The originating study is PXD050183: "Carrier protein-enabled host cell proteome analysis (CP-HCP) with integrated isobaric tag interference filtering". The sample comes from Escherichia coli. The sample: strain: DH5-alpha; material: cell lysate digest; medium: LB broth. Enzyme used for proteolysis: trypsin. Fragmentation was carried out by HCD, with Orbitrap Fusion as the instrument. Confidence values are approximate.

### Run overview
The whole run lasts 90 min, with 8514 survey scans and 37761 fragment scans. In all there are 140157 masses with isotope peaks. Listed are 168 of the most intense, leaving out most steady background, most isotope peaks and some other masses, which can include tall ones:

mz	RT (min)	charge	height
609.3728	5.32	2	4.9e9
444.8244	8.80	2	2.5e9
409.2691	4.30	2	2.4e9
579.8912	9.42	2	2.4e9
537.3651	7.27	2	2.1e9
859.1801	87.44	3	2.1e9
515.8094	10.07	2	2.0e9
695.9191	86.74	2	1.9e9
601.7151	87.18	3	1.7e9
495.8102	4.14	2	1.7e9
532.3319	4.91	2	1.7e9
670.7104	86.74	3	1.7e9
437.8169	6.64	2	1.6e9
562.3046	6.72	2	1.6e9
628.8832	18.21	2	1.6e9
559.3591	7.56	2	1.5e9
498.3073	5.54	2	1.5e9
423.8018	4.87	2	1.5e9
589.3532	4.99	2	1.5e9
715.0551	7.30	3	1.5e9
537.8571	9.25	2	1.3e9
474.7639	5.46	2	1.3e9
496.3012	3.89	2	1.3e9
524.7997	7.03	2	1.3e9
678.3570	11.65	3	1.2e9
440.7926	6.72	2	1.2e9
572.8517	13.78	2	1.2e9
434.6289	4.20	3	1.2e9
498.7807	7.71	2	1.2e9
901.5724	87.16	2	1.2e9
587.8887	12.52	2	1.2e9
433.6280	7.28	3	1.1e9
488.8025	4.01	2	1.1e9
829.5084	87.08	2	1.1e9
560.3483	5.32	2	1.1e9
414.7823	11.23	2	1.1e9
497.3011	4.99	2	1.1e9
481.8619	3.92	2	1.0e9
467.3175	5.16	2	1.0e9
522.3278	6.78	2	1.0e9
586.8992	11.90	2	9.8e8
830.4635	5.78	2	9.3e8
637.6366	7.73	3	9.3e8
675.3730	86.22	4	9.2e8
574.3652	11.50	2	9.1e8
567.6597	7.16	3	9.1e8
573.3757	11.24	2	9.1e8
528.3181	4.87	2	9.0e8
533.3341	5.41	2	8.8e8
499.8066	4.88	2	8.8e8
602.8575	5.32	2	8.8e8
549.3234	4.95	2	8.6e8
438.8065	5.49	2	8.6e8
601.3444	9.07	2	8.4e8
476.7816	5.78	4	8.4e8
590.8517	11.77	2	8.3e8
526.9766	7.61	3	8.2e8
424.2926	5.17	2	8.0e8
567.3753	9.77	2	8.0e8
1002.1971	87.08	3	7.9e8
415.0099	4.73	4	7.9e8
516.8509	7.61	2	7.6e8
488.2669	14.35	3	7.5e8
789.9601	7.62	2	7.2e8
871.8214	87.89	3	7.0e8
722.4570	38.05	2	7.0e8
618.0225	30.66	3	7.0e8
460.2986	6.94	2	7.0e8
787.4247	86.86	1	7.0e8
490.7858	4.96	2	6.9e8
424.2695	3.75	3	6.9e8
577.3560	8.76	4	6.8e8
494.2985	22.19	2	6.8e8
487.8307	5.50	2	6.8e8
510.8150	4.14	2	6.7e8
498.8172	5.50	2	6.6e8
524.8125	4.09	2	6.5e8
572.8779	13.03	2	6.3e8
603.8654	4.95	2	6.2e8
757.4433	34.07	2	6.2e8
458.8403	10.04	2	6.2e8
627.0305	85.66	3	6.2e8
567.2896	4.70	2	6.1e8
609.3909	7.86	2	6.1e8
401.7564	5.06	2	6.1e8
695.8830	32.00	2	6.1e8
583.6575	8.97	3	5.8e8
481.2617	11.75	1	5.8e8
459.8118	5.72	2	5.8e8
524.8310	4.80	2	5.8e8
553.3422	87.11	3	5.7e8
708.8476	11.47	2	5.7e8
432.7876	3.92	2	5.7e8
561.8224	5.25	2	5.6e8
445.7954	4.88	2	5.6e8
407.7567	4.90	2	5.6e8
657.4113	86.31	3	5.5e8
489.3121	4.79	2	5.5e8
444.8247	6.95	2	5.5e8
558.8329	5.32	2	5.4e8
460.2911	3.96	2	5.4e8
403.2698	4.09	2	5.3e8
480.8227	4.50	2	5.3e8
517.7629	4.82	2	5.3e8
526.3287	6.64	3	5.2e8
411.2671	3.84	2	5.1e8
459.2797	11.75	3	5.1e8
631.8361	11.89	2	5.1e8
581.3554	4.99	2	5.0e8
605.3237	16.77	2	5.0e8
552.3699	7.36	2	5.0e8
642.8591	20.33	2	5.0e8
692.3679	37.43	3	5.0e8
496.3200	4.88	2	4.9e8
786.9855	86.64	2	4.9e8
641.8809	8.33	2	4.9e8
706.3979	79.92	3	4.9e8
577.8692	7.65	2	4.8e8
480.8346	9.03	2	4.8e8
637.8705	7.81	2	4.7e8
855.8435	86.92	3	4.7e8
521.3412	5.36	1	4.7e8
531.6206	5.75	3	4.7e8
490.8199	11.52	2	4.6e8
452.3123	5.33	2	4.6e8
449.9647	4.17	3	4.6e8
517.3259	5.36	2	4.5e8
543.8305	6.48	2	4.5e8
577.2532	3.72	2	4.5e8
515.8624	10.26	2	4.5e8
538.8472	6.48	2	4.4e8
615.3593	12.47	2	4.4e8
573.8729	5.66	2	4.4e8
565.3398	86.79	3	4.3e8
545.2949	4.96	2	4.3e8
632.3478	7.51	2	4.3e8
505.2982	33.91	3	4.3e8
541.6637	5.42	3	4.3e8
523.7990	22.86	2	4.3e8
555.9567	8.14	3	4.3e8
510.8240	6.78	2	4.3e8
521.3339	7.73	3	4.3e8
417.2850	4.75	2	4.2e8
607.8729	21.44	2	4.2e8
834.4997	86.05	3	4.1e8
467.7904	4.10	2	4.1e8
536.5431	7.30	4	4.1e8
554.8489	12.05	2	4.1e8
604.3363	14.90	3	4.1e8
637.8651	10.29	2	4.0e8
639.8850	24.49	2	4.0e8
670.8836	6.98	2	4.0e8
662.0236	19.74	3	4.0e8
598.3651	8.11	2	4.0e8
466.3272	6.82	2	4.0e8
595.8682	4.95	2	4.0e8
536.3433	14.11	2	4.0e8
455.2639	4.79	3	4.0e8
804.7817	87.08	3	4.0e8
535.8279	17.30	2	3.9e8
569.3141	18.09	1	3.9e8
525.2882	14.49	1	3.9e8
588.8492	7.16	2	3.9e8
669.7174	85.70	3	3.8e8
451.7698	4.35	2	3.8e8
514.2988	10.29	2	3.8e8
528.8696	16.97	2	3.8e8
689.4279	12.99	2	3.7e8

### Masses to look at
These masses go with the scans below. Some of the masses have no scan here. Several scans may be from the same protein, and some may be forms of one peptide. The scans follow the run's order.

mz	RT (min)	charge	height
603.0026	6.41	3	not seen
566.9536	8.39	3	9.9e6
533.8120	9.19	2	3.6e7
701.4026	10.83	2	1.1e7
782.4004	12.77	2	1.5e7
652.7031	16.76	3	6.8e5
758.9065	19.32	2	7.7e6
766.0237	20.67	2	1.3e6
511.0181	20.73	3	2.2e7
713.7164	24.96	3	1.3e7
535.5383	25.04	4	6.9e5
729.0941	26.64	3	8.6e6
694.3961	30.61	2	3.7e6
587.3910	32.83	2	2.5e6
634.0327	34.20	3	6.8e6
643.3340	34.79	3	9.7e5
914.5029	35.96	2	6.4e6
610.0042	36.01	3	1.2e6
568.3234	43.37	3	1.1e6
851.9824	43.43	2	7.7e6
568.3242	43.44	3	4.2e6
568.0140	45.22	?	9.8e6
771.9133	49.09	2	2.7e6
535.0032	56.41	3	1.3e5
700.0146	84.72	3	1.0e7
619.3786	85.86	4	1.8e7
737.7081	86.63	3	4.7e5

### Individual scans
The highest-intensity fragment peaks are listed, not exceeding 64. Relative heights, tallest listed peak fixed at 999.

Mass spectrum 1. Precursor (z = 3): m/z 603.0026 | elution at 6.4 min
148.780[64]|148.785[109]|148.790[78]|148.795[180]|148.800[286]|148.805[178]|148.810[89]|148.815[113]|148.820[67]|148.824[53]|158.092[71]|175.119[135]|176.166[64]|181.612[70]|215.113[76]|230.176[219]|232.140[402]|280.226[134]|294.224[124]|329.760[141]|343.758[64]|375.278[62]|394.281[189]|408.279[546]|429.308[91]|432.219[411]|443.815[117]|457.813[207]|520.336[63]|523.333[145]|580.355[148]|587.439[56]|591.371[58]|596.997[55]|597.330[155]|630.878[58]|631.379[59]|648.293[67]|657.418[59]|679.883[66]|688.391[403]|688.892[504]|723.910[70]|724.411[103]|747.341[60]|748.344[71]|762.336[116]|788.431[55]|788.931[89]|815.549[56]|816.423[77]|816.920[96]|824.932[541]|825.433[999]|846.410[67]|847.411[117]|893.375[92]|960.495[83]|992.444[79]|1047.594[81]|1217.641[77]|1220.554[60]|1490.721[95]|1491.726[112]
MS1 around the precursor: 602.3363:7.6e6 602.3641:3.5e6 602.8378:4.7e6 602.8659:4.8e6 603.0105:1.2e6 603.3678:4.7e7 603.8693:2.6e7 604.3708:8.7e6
Rank 1: [TMT6plex]-K[TMT6plex]VEVMNTDAEGR, confident
Source protein: Peptidase B (pepB, P37095)
Peak annotations:
y1-NH3 158.092
y1 175.119
y2-NH3 215.113
y2 232.140
b1++ 294.224
b2++ 343.758
b3++ 408.279
y4 432.219
b4++ 457.813
b5++ 523.333
b6++ 580.355
b1 587.439
prec-H2O+++ 596.997
prec-NH3+++ 597.330
b7++ 630.878
b7++ 13C 631.379
y6 648.293
b8-NH3++ 679.883
b8++ 688.391
b8++ 13C 688.892
b9++ 723.910
b9++ 13C 724.411
y7 762.336
b10++ 788.431
b10++ 13C 788.931
b3 815.549
y8 893.375
y9 992.444
y11 1220.554

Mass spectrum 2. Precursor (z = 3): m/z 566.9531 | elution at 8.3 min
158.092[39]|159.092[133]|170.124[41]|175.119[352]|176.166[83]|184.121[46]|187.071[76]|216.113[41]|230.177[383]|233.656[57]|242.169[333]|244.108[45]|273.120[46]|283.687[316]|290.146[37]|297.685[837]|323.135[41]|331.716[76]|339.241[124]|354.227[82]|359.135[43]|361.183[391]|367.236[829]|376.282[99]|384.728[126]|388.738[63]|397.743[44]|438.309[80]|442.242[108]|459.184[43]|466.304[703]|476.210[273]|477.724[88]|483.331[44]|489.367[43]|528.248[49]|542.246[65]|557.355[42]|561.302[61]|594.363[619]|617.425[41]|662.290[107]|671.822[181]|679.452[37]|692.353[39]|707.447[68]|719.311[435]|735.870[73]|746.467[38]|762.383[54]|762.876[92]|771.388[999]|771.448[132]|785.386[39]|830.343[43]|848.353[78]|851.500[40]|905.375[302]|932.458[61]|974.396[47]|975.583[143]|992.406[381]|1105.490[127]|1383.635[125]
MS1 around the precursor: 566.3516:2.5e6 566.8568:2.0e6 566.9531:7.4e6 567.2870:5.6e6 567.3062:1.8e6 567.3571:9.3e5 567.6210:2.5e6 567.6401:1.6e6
Rank 1: [TMT6plex]-HVQLSGEGWDADR, confident
Source protein: Peptidase B (pepB, P37095)
Peak annotations:
y1-NH3 158.092
imm(W) 159.092
y1 175.119
b1++ 184.121
int(GE) 187.071
int(GW-CO) 216.113
b2++ 233.656
int(GW) 244.108
y2-NH3 273.120
y2 290.146
b3++ 297.685
y5-NH3++ 323.135
a1 339.241
b4++ 354.227
int(GWD) 359.135
y3 361.183
b1 367.236
b5-H2O++ 388.738
b5++ 397.743
a2 438.309
y4-NH3 459.184
b2 466.304
y4 476.210
b3 594.363
y5 662.290
a4 679.452
b4 707.447
y6 719.311
b12++ 762.876
y7-H2O 830.343
y7 848.353
b6 851.500
y8 905.375
y9-H2O 974.396
y9 992.406
y10 1105.490

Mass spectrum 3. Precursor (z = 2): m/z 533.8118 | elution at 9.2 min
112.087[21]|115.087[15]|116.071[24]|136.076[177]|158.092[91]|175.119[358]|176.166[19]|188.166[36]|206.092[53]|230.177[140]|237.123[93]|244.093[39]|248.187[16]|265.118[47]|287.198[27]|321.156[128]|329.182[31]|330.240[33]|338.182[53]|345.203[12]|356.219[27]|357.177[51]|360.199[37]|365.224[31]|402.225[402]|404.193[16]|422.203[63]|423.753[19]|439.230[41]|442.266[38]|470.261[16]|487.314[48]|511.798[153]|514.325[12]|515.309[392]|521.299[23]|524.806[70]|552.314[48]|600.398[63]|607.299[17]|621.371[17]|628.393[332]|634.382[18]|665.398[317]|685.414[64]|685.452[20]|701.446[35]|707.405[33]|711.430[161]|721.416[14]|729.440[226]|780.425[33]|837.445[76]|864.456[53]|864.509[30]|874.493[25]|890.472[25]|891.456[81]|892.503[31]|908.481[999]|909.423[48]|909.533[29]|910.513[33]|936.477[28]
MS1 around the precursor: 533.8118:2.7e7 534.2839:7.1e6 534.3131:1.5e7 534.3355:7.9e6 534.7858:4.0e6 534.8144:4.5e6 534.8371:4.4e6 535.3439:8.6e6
Rank 1: [TMT6plex]-GDIITYR, confident
Source protein: Peptidase B (pepB, P37095)
Peak annotations:
imm(R-NH3) 112.087
imm(Y) 136.076
y1-NH3 158.092
y1 175.119
int(TY-CO) 237.123
int(TY) 265.118
y2-NH3 321.156
y2 338.182
y3-NH3 422.203
y3 439.230
prec-H2O++ 524.806
y4 552.314
b4 628.393
y5 665.398
b5-H2O 711.430
b5 729.440
y6 780.425
a6 864.509
b6-H2O 874.493
b6 892.503

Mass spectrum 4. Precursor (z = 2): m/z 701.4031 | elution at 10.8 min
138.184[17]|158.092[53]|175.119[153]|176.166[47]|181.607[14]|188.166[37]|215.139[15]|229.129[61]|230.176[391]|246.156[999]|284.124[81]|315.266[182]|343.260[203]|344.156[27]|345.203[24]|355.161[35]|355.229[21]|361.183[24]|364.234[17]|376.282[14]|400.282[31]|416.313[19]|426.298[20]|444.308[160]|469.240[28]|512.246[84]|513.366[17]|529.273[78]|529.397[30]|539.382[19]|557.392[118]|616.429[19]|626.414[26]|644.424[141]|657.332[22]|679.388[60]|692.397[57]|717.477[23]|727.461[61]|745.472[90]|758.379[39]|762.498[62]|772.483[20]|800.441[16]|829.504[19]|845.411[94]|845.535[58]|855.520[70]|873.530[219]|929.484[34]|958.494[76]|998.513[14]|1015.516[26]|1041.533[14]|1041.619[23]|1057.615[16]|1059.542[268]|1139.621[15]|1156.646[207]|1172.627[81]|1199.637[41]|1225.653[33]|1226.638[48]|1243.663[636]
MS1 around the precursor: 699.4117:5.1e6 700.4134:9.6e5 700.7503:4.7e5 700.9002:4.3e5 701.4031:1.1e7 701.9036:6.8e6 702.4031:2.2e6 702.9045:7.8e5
Rank 1: [TMT6plex]-ITLSTQPADAR, confident
Source protein: Peptidase B (pepB, P37095)
Peak annotations:
y1-NH3 158.092
y1 175.119
int(TL) 215.139
y2-NH3 229.129
y2 246.156
int(PAD) 284.124
y3-NH3 344.156
int(PADA) 355.161
y3 361.183
y5-NH3 512.246
y5 529.273
b4-H2O 626.414
b4 644.424
y6 657.332
prec-H2O++ 692.397
b5-H2O 727.461
b5 745.472
y7 758.379
y8 845.411
a6 845.535
b6-H2O 855.520
b6 873.530
y9 958.494
y10-H2O 1041.533
b8 1041.619
y10 1059.542
b9-NH3 1139.621
b9 1156.646

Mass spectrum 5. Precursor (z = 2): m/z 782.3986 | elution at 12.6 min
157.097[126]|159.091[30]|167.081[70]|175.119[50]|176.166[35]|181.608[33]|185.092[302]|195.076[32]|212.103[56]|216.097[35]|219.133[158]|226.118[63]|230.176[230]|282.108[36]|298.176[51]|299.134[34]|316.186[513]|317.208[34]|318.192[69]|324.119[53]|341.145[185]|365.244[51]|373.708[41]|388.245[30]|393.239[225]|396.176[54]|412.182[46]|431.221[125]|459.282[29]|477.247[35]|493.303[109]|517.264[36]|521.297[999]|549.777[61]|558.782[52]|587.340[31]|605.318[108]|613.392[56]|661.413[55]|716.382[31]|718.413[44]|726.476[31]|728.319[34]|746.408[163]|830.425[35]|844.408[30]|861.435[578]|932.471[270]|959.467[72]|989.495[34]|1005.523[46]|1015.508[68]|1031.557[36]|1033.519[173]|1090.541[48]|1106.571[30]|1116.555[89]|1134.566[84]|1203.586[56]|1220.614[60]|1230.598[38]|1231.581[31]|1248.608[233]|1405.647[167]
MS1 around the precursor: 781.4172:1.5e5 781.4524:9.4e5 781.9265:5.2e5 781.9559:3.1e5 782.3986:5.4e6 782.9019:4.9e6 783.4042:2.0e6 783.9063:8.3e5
Rank 1: [TMT6plex]-SAAQENEPFWR, probable
Source protein: Peptidase B (pepB, P37095)
Peak annotations:
imm(W) 159.091
y1 175.119
b1 317.208
b2 388.245
b3 459.282
b4 587.340
y4 605.318
b5 716.382
b6 830.425
b7 959.467
b9 1203.586

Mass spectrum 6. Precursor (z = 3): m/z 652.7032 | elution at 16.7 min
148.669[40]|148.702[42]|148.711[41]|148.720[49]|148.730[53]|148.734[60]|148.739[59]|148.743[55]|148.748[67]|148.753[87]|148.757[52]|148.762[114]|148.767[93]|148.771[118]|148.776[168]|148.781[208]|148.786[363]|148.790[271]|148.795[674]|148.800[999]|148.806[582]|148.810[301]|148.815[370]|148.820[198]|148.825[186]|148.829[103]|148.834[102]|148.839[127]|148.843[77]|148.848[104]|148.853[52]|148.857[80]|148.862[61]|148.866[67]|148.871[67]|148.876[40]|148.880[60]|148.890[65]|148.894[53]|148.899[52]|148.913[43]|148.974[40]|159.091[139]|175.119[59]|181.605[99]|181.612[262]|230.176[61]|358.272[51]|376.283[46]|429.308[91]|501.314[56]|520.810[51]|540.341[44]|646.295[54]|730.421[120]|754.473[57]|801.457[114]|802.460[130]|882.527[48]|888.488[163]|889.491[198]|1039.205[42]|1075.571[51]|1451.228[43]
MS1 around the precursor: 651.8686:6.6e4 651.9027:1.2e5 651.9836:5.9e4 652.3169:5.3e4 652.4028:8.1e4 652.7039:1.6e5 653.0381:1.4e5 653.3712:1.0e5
Rank 1: K[TMT6plex]APVEQWSAGATGLGVR, likely; alternatively [TMT6plex]-KAPVEQWSAGATGLGVR, unlikely
Source protein: Peptidase B (pepB, P37095)
Peak annotations, assuming the first:
imm(W) 159.091
y1 175.119
y5 501.314
y8 730.421
b5 754.473
y9 801.457
b6 882.527
y10 888.488

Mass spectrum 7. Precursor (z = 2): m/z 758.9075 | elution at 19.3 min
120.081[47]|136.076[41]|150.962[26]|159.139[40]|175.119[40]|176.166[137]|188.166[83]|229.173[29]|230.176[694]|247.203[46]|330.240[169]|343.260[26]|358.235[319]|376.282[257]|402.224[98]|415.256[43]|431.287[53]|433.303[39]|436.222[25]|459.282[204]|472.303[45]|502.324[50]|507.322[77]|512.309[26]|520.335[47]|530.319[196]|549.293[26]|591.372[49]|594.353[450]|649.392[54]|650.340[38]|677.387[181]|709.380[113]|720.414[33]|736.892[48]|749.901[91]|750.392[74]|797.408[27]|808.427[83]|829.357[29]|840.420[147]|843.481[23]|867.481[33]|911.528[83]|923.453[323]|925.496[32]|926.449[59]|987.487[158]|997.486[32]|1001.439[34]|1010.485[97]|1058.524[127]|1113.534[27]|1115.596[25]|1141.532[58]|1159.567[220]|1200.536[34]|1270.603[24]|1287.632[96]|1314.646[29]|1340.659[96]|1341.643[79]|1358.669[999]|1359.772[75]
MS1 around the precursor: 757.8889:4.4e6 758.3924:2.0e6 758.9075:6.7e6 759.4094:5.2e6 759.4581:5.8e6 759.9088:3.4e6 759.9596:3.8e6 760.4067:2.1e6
Rank 1: [TMT6plex]-QTAFMDSMK[TMT6plex], confident
Source protein: Peptidase B (pepB, P37095)
Peak annotations:
imm(F) 120.081
a1 330.240
b1 358.235
y1 376.282
a2 431.287
b2 459.282
a3 502.324
y2 507.322
b3-H2O 512.309
b3 530.319
y3 594.353
a4 649.392
b4 677.387
y4 709.380
prec-H2O++ 749.901
prec-NH3++ 750.392
b5 808.427
y5 840.420
b6 923.453
y6 987.487
b7 1010.485
y7 1058.524
a8 1113.534
b8 1141.532
y8 1159.567

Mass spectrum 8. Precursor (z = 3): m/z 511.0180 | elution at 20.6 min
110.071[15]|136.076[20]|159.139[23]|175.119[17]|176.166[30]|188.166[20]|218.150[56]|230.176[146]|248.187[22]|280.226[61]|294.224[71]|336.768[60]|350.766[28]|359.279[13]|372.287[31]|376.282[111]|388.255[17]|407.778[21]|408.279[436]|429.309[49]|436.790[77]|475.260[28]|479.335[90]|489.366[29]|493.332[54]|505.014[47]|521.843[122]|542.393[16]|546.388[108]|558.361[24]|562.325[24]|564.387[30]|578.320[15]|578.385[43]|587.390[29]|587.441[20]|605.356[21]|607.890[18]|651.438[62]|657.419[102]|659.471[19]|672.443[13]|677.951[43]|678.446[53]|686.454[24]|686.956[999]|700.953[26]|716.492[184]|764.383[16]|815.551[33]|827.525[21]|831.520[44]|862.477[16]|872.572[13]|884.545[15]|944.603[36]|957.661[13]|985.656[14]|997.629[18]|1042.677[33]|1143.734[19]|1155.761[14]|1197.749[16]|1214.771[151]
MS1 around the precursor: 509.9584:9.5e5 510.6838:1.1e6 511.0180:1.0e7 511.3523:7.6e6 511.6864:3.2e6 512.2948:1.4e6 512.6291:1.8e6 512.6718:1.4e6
Rank 1: [TMT6plex]-K[TMT6plex]IDGLGIK[TMT6plex], confident
Source protein: Peptidase B (pepB, P37095)
Peak annotations:
b1++ 294.224
b2++ 350.766
y1 376.282
b3++ 408.279
b4++ 436.790
y2 489.366
b5++ 493.332
prec-H2O+++ 505.014
b6++ 521.843
y3 546.388
b7++ 578.385
b1 587.441
y4 659.471
y5 716.492
b3 815.551
y6 831.520
b4 872.572
y7 944.603
a5 957.661
b5 985.656
b6 1042.677
b7 1155.761

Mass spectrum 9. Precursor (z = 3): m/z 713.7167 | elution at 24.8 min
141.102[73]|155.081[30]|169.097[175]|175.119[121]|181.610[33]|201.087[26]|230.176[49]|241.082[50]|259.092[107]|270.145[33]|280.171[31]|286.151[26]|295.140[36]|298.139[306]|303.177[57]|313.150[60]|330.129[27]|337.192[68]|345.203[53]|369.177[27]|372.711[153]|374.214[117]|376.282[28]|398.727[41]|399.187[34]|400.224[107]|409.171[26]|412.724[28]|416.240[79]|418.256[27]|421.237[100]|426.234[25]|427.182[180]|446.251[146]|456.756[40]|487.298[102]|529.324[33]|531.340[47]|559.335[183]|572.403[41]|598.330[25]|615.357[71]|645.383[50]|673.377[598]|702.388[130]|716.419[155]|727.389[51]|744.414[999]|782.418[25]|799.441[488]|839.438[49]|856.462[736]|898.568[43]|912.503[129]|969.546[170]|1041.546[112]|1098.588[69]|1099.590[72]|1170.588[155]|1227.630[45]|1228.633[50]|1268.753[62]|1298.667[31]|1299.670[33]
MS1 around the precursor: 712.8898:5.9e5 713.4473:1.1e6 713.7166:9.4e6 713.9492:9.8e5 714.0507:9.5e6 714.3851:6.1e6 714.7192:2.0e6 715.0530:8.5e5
Rank 1: [TMT6plex]-DTINAPAEELGPSQLAQR, confident
Source protein: Peptidase B (pepB, P37095)
Peak annotations:
int(AP-CO) 141.102
int(GP) 155.081
int(AP) 169.097
y1 175.119
int(AE) 201.087
int(EE-H2O) 241.082
int(EE) 259.092
y2-NH3 286.151
int(PSQ-H2O) 295.140
int(PAE) 298.139
y2 303.177
int(PSQ) 313.150
int(AEE) 330.129
int(APAE) 369.177
y3 374.214
y7++ 400.224
int(PSQL) 426.234
int(PAEE) 427.182
y4 487.298
y5-NH3 598.330
y5 615.357
b4 673.377
y6 702.388
b5 744.414
y7-NH3 782.418
y7 799.441
y8-NH3 839.438
y8 856.462
b7 912.503
y9 969.546
b8 1041.546
y10 1098.588
y10 13C 1099.590
b9 1170.588
y11 1227.630
y11 13C 1228.633
y12 1298.667
y12 13C 1299.670

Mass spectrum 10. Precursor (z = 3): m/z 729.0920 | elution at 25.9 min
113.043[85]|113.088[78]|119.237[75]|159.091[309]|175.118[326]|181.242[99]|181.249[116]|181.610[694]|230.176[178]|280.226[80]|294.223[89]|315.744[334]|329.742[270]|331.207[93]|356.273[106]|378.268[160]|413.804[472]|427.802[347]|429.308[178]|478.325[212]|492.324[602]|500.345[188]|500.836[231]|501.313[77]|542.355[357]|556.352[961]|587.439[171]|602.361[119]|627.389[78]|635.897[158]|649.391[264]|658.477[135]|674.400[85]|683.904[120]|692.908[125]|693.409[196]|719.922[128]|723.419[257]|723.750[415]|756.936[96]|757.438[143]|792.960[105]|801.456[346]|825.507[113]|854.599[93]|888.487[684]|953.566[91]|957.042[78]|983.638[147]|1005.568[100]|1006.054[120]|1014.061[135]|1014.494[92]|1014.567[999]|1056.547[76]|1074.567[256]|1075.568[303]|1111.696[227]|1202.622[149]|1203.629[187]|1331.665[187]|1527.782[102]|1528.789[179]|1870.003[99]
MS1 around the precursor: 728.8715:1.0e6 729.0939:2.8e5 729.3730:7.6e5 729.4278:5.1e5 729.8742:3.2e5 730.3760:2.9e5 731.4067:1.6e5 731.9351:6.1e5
Rank 1: [TMT6plex]-K[TMT6plex]APVEQWSAGATGLGVR, confident
Source protein: Peptidase B (pepB, P37095)
Peak annotations:
imm(W) 159.091
y1 175.118
b1++ 294.223
b2++ 329.742
y3 331.207
b3++ 378.268
b4++ 427.802
b5++ 492.324
y5 501.313
b6++ 556.352
b1 587.439
y6 602.361
b7++ 649.391
b2 658.477
b8-H2O++ 683.904
b8++ 692.908
b8++ 13C 693.409
b9-NH3++ 719.922
prec-NH3+++ 723.419
prec-NH3+++ 13C 723.750
b10++ 756.936
b10++ 13C 757.438
y9 801.456
b4 854.599
y10 888.487
b5 983.638
b16++ 1006.054
y11-H2O 1056.547
y11 1074.567
y11 13C 1075.568
b6 1111.696
y12 1202.622
y12 13C 1203.629
y13 1331.665
y15 1527.782
y15 13C 1528.789

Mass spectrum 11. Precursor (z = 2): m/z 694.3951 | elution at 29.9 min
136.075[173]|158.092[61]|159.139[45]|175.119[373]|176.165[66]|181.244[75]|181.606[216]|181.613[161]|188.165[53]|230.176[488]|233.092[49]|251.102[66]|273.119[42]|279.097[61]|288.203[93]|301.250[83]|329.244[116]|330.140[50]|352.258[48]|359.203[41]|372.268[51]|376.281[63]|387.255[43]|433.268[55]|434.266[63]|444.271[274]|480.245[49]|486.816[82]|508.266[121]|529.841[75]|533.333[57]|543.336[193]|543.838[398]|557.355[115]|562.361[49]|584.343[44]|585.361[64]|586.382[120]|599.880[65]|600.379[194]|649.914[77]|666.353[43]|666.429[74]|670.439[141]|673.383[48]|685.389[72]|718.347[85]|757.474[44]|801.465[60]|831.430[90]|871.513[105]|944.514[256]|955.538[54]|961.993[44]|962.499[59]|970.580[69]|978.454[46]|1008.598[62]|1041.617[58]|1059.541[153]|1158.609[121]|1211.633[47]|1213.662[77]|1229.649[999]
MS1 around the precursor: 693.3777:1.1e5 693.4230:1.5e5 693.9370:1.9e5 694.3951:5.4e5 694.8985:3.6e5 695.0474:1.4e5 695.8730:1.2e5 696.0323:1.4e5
Rank 1: [TMT6plex]-VDLISNVAGDR, confident
Source protein: Peptidase B (pepB, P37095)
Peak annotations:
y1-NH3 158.092
y1 175.119
y2-NH3 273.119
b1 329.244
y3-NH3 330.140
b2 444.271
b3 557.355
b4 670.439
prec-H2O++ 685.389
y7 718.347
b5 757.474
y8 831.430
b6 871.513
y9 944.514
b7 970.580
b8 1041.617
y10 1059.541
b10 1213.662

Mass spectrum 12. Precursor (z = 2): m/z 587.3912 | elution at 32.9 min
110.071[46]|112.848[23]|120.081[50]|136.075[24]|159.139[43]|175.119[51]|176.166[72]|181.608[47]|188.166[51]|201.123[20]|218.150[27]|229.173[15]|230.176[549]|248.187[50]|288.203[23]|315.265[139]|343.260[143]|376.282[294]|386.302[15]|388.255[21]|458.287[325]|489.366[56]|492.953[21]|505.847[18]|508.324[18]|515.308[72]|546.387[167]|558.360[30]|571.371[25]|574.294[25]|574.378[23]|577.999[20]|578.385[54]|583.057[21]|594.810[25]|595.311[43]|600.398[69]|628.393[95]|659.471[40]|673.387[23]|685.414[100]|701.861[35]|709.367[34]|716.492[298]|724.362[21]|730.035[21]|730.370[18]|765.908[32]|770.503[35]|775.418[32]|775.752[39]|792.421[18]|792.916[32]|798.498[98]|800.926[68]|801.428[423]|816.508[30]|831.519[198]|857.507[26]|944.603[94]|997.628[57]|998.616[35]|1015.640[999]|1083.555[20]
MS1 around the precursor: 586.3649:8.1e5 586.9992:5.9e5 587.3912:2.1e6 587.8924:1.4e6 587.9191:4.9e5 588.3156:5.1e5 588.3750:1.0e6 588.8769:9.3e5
Against scan 8, this peptide measures about 357.26 Da lighter. Shared peaks include that scan's y1, y2, y3, y4, y5 and y6. Shifted by that mass: that scan's b3 to 458.287 (b2 here), b4 to 515.308 (b3 here), b5 to 628.393 (b4 here), b6 to 685.414 (b5 here), b7 to 798.498 (b6 here).
Rank 1: [TMT6plex]-IDGLGIK[TMT6plex], confident
Source protein: Peptidase B (pepB, P37095)
Peak annotations:
a1 315.265
b1 343.260
y1 376.282
b2 458.287
y2 489.366
b3 515.308
y3 546.387
prec-H2O++ 578.385
a4 600.398
b4 628.393
y4 659.471
b5 685.414
y5 716.492
a6 770.503
b6 798.498
y6 831.519

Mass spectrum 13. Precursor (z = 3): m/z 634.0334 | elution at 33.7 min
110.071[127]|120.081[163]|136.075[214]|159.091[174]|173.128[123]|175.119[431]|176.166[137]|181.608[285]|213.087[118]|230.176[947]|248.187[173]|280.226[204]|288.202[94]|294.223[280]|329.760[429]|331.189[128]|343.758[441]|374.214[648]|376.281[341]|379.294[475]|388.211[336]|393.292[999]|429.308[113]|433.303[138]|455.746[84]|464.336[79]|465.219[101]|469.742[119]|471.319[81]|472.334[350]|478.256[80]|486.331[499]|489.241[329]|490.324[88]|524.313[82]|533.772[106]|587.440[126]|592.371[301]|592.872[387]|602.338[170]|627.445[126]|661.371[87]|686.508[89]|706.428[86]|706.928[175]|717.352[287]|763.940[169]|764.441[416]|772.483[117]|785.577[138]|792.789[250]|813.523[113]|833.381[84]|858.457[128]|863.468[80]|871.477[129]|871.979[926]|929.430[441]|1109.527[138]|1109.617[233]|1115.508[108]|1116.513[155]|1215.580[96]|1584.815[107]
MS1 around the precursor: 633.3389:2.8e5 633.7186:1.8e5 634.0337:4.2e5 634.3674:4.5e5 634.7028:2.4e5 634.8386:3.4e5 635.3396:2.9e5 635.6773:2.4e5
Rank 1: [TMT6plex]-K[TMT6plex]VVWPDLDDAQR, confident
Source protein: Peptidase B (pepB, P37095)
Peak annotations:
imm(W) 159.091
y1 175.119
b1++ 294.223
b2++ 343.758
y3 374.214
b3++ 393.292
y8++ 465.219
b4++ 486.331
y4 489.241
b1 587.440
b6++ 592.371
b6++ 13C 592.872
b2 686.508
b8++ 706.428
y6 717.352
b9++ 763.940
b3 785.577
b11++ 863.468
y8 929.430
y9 1115.508

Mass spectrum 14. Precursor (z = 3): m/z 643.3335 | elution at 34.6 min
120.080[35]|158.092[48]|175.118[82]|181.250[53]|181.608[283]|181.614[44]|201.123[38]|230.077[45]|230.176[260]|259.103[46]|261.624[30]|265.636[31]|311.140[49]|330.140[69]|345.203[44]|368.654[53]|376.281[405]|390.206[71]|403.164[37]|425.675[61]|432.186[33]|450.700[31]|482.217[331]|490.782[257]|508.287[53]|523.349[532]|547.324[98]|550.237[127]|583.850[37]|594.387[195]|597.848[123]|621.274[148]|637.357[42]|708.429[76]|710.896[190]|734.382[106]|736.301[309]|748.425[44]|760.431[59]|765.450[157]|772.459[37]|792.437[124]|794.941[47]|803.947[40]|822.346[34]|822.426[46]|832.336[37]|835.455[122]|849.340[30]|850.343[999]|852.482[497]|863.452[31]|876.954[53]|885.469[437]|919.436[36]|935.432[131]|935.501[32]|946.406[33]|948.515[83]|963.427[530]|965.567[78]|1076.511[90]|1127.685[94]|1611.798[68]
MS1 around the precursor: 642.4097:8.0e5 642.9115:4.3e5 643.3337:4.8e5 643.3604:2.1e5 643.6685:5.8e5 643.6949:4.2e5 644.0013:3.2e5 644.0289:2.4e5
Rank 1: [TMT6plex]-C[Carbamidomethyl]C[Carbamidomethyl]ADNLISGNAFK[TMT6plex], confident
Source protein: Peptidase B (pepB, P37095)
Peak annotations:
imm(F) 120.080
int(IS) 201.123
int(DN) 230.077
int(SGN) 259.103
int(SGNA) 330.140
y1 376.281
b1 390.206
y2 523.349
b2 550.237
y3 594.387
b3 621.274
y4 708.429
b4 736.301
y5-NH3 748.425
y5 765.450
a5 822.346
b5-H2O 832.336
y6-NH3 835.455
b5 850.343
y6 852.482
a6 935.432
b6-NH3 946.406
b6 963.427
y7 965.567
b7 1076.511

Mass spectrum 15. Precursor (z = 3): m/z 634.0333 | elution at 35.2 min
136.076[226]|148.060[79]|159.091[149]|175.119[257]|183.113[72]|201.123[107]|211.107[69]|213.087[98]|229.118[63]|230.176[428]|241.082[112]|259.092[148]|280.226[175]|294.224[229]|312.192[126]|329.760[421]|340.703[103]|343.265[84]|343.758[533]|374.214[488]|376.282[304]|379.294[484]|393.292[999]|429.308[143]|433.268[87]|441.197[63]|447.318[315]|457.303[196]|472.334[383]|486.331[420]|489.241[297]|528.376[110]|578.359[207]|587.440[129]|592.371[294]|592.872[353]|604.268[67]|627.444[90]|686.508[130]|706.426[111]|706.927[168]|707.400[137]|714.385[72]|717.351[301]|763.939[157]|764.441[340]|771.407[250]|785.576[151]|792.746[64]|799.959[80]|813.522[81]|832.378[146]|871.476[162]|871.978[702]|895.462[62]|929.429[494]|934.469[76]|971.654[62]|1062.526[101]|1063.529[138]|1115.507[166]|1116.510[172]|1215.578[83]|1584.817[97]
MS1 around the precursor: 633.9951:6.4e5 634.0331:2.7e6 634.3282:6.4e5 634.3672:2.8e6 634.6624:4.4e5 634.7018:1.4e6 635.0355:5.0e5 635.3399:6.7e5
Same precursor as scan 13, but 2 min later. Shared peaks include scan 13's b8++, b9++, y1, y3, y4, y6, y8 and y9.
Rank 1: [TMT6plex]-K[TMT6plex]VVWPDLDDAQR, confident
Source protein: Peptidase B (pepB, P37095)
Peak annotations:
imm(W) 159.091
y1 175.119
b1++ 294.224
b2++ 343.758
y3 374.214
b3++ 393.292
b4++ 486.331
y4 489.241
b1 587.440
b6++ 592.371
b6++ 13C 592.872
y5 604.268
b2 686.508
b8++ 706.426
b8++ 13C 706.927
y6 717.351
b9++ 763.939
b3 785.576
y7 832.378
y8 929.429
b4 971.654
y9 1115.507
y9 13C 1116.510

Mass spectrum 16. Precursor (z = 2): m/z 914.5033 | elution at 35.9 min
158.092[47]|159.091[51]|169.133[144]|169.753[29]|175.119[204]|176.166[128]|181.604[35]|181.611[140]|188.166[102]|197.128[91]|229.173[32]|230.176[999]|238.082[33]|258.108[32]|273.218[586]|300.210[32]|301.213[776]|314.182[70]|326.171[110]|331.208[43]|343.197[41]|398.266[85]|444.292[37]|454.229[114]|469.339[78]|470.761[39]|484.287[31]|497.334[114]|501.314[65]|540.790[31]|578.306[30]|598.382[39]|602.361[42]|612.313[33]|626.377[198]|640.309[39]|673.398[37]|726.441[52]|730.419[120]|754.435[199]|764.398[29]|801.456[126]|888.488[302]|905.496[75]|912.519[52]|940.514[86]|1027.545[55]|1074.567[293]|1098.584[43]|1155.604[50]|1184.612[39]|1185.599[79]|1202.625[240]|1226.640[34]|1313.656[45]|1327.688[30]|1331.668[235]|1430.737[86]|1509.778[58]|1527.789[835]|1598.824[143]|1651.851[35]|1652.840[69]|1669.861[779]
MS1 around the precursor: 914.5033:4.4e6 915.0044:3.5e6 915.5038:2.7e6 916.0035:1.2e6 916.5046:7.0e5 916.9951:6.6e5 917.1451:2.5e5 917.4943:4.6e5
Relative to scan 10, the neutral mass is about 357.26 Da lighter. The peaks in common include that scan's y5, y6, y9, y10, y11, y12, y13 and y15. Moved by the same mass: scan 10's b5 to 626.377 (b4 here), b6 to 754.435 (b5 here).
Rank 1: [TMT6plex]-APVEQWSAGATGLGVR, confident
Source protein: Peptidase B (pepB, P37095)
Peak annotations:
y1-NH3 158.092
imm(W) 159.091
int(PV-CO) 169.133
y1 175.119
int(PV) 197.128
int(EQ) 258.108
y3-NH3 314.182
int(PVE) 326.171
y3 331.208
int(ATGL) 343.197
y4 444.292
int(PVEQ) 454.229
y5-NH3 484.287
y5 501.314
y6 602.361
b4 626.377
int(PVEQW) 640.309
y7 673.398
y8 730.419
b5 754.435
y15++ 764.398
y9 801.456
y10 888.488
prec-H2O++ 905.496
a6 912.519
b6 940.514
b7 1027.545
y11 1074.567
b8 1098.584
b9 1155.604
y12-H2O 1184.612
y12-NH3 1185.599
y12 1202.625
b10 1226.640
y13-H2O 1313.656
b11 1327.688
y13 1331.668
y14 1430.737
y15-H2O 1509.778
y15 1527.789

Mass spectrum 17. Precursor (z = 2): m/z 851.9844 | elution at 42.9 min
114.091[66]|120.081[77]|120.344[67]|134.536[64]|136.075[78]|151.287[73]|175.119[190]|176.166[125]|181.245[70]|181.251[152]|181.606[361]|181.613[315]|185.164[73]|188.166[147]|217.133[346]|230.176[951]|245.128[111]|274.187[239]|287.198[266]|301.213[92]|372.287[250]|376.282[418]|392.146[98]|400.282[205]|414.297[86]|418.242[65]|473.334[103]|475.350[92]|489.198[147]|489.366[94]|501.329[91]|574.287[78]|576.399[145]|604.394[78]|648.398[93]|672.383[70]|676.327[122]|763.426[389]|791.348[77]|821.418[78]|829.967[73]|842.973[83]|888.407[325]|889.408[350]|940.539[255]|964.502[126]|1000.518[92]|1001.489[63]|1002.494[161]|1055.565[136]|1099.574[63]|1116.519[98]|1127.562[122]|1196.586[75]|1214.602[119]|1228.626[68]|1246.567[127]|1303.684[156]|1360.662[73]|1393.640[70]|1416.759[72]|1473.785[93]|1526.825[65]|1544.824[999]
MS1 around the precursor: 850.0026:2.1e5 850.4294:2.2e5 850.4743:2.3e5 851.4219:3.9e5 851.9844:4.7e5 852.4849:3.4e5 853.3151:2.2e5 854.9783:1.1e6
Rank 1: [TMT6plex]-GITFDSGGYSIK[TMT6plex], confident
Source protein: Peptidase B (pepB, P37095)
Peak annotations:
imm(F) 120.081
imm(Y) 136.075
b1 287.198
a2 372.287
y1 376.282
b2 400.282
a3 473.334
y2 489.366
b3 501.329
y3 576.399
b4 648.398
b5 763.426
prec-H2O++ 842.973
y7 940.539
b8 964.502
y8 1055.565
a9 1099.574
b9 1127.562
b10-H2O 1196.586
b10 1214.602
y10 1303.684
y11 1416.759

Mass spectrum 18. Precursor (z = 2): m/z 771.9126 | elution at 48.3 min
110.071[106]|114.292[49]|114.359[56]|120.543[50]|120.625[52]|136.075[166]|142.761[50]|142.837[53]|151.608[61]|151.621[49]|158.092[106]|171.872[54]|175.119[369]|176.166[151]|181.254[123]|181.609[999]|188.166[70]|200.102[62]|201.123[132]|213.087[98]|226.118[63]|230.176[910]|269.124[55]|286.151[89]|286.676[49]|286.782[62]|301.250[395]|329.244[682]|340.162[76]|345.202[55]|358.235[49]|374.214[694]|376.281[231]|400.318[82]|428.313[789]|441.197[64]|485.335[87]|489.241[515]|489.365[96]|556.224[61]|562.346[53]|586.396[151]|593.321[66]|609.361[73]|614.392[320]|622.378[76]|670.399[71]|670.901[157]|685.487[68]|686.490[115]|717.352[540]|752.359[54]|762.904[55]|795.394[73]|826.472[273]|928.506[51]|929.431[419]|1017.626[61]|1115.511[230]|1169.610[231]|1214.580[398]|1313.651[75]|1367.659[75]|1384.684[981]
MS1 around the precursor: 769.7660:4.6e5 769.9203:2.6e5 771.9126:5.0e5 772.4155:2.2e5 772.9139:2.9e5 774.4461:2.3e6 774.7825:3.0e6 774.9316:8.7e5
Relative to scan 15, the neutral mass is about 357.27 Da lighter. The peaks in common include scan 15's y1, y3, y4, y6, y8 and y9. Moved by the same mass: that scan's b4 to 614.392 (b3 here).
Rank 1: [TMT6plex]-VVWPDLDDAQR, confident
Source protein: Peptidase B (pepB, P37095)
Peak annotations:
y1-NH3 158.092
y1 175.119
int(AQ) 200.102
int(PD) 213.087
y2-NH3 286.151
y3 374.214
int(PDLD) 441.197
y4 489.241
int(PDLDD) 556.224
a3 586.396
b3 614.392
y6 717.352
prec-H2O++ 762.904
b5 826.472
y8 929.431
y9 1115.511
b8 1169.610
y10 1214.580

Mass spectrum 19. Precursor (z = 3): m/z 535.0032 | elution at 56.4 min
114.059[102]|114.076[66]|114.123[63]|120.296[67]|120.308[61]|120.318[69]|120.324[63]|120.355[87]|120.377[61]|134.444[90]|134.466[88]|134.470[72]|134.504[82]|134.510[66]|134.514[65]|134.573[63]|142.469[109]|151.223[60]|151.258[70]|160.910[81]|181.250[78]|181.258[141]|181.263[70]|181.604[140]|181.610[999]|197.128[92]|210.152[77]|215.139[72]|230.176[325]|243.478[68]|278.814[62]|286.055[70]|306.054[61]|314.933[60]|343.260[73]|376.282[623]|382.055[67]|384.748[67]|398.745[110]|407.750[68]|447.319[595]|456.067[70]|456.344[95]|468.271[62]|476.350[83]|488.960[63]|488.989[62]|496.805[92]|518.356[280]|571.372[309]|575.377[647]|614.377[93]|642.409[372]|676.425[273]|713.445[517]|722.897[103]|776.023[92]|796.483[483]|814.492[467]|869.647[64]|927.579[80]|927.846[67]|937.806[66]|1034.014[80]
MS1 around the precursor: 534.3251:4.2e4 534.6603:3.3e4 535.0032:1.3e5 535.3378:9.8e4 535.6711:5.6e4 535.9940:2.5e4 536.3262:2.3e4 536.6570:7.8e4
Rank 1: [TMT6plex]-IIDAATLTGAAK[TMT6plex], confident
Source protein: Peptidase B (pepB, P37095)
Peak annotations:
b1 343.260
y1 376.282
y2 447.319
b2 456.344
y3 518.356
b3 571.372
y4 575.377
b4 642.409
y5 676.425
b5 713.445
b6-H2O 796.483
b6 814.492
b7 927.579

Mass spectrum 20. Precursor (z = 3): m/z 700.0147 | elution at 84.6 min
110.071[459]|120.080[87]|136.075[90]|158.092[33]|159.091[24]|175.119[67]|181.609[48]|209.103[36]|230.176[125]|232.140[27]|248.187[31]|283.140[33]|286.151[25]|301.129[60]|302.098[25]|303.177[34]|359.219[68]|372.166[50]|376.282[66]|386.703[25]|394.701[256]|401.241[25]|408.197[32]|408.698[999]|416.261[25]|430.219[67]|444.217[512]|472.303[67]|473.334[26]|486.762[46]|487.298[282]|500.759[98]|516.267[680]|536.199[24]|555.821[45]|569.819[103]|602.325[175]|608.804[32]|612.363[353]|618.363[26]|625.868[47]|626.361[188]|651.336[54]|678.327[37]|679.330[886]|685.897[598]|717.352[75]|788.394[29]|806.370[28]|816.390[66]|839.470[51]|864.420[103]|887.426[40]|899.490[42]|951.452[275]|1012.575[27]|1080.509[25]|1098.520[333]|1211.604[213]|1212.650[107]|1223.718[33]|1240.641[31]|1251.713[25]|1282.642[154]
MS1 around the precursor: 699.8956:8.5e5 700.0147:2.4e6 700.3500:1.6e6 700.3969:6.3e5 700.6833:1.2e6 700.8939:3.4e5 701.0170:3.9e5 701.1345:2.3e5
Rank 1: [TMT6plex]-GNDYHALFSFDDALAGR, confident
Source protein: Peptidase B (pepB, P37095)
Peak annotations:
imm(H) 110.071
imm(F) 120.080
imm(Y) 136.075
y1-NH3 158.092
y1 175.119
int(HA) 209.103
y2 232.140
y3-NH3 286.151
int(YH) 301.129
int(DDA) 302.098
y3 303.177
int(YHA) 372.166
b5++ 408.698
y4 416.261
b6++ 444.217
y5 487.298
b7++ 500.759
y6 602.325
b9-H2O++ 608.804
b4 679.330
y7 717.352
b12++ 806.370
b5 816.390
y8 864.420
b6 887.426
y9 951.452
y10-H2O 1080.509
y10 1098.520
y11 1211.604
y12 1282.642

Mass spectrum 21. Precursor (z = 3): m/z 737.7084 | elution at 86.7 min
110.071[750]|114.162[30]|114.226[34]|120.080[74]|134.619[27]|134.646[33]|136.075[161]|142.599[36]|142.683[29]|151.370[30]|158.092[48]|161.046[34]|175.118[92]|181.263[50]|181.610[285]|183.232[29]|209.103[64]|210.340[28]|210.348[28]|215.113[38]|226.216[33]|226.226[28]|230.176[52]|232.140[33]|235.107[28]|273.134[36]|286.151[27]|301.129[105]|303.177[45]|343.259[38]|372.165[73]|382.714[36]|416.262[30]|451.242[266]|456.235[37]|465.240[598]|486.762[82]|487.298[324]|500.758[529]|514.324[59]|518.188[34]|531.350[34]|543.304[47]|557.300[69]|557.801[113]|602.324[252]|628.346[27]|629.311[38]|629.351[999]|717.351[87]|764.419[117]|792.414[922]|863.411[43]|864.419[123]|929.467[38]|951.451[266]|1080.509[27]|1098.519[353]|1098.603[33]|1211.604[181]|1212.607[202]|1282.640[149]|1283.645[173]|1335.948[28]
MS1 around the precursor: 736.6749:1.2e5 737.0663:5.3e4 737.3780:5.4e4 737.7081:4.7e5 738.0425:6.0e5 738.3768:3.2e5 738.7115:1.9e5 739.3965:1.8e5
Compared with scan 20, the neutral mass is about 113.08 Da heavier. Shared peaks include scan 20's y5, y6, y7, y8, y9, y10, y11 and y12. Shifted by that mass, divided by the ion's charge: that scan's b4 to 792.414 (b5 here), b5 to 929.467 (b6 here), b5++ to 465.240 (b6++ here), b6++ to 500.758 (b7++ here), b7++ to 557.300 (b8++ here).
Rank 1: [TMT6plex]-LGNDYHALFSFDDALAGR, confident
Source protein: Peptidase B (pepB, P37095)
Peak annotations:
imm(H) 110.071
imm(F) 120.080
imm(Y) 136.075
y1-NH3 158.092
y1 175.118
int(HA) 209.103
y2-NH3 215.113
y2 232.140
int(FS) 235.107
int(YH-CO) 273.134
y3-NH3 286.151
int(YH) 301.129
y3 303.177
int(YHA) 372.165
y4 416.262
b6-H2O++ 456.235
b6++ 465.240
y5 487.298
b7++ 500.758
b8++ 557.300
y6 602.324
b4 629.351
y7 717.351
b5 792.414
y8 864.419
b6 929.467
y9 951.451
y10-H2O 1080.509
y10 1098.519
y11 1211.604
y11 13C 1212.607
y12 1282.640
y12 13C 1283.645

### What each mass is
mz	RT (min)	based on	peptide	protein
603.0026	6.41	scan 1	[TMT6plex]-K[TMT6plex]VEVMNTDAEGR	pepB
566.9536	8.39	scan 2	[TMT6plex]-HVQLSGEGWDADR	pepB
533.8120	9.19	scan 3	[TMT6plex]-GDIITYR	pepB
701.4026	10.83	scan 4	[TMT6plex]-ITLSTQPADAR	pepB
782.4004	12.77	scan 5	[TMT6plex]-SAAQENEPFWR	pepB
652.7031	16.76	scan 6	K[TMT6plex]APVEQWSAGATGLGVR (site uncertain)	pepB
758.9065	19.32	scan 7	[TMT6plex]-QTAFMDSMK[TMT6plex]	pepB
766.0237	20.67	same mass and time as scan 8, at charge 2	[TMT6plex]-K[TMT6plex]IDGLGIK[TMT6plex]	pepB
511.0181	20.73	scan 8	[TMT6plex]-K[TMT6plex]IDGLGIK[TMT6plex]	pepB
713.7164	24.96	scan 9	[TMT6plex]-DTINAPAEELGPSQLAQR	pepB
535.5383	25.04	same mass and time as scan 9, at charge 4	[TMT6plex]-DTINAPAEELGPSQLAQR	pepB
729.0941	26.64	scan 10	[TMT6plex]-K[TMT6plex]APVEQWSAGATGLGVR	pepB
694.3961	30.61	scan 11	[TMT6plex]-VDLISNVAGDR	pepB
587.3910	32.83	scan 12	[TMT6plex]-IDGLGIK[TMT6plex]	pepB
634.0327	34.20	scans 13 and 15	[TMT6plex]-K[TMT6plex]VVWPDLDDAQR	pepB
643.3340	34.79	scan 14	[TMT6plex]-C[Carbamidomethyl]C[Carbamidomethyl]ADNLISGNAFK[TMT6plex]	pepB
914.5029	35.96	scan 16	[TMT6plex]-APVEQWSAGATGLGVR	pepB
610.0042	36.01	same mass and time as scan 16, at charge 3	[TMT6plex]-APVEQWSAGATGLGVR	pepB
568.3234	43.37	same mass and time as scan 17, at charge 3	[TMT6plex]-GITFDSGGYSIK[TMT6plex]	pepB
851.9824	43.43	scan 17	[TMT6plex]-GITFDSGGYSIK[TMT6plex]	pepB
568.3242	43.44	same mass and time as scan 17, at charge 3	[TMT6plex]-GITFDSGGYSIK[TMT6plex]	pepB
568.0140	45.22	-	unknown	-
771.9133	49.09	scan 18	[TMT6plex]-VVWPDLDDAQR	pepB
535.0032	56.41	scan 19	[TMT6plex]-IIDAATLTGAAK[TMT6plex]	pepB
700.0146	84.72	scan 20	[TMT6plex]-GNDYHALFSFDDALAGR	pepB
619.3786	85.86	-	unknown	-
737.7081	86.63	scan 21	[TMT6plex]-LGNDYHALFSFDDALAGR	pepB

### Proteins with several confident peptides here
- Scans 1, 2, 3, 4, 5, 6, 7, 8, 9, 10, 11, 12, 13, 14, 15, 16, 17, 18, 19, 20 and 21: 19 peptides of Peptidase B (pepB, P37095). These scans cover residues 7-17, 50-70, 86-97, 112-129, 131-141, 196-216, 246-258, 260-266, 270-281, 299-310, 313-330, 334-344 and 403-419 of its 427 residues.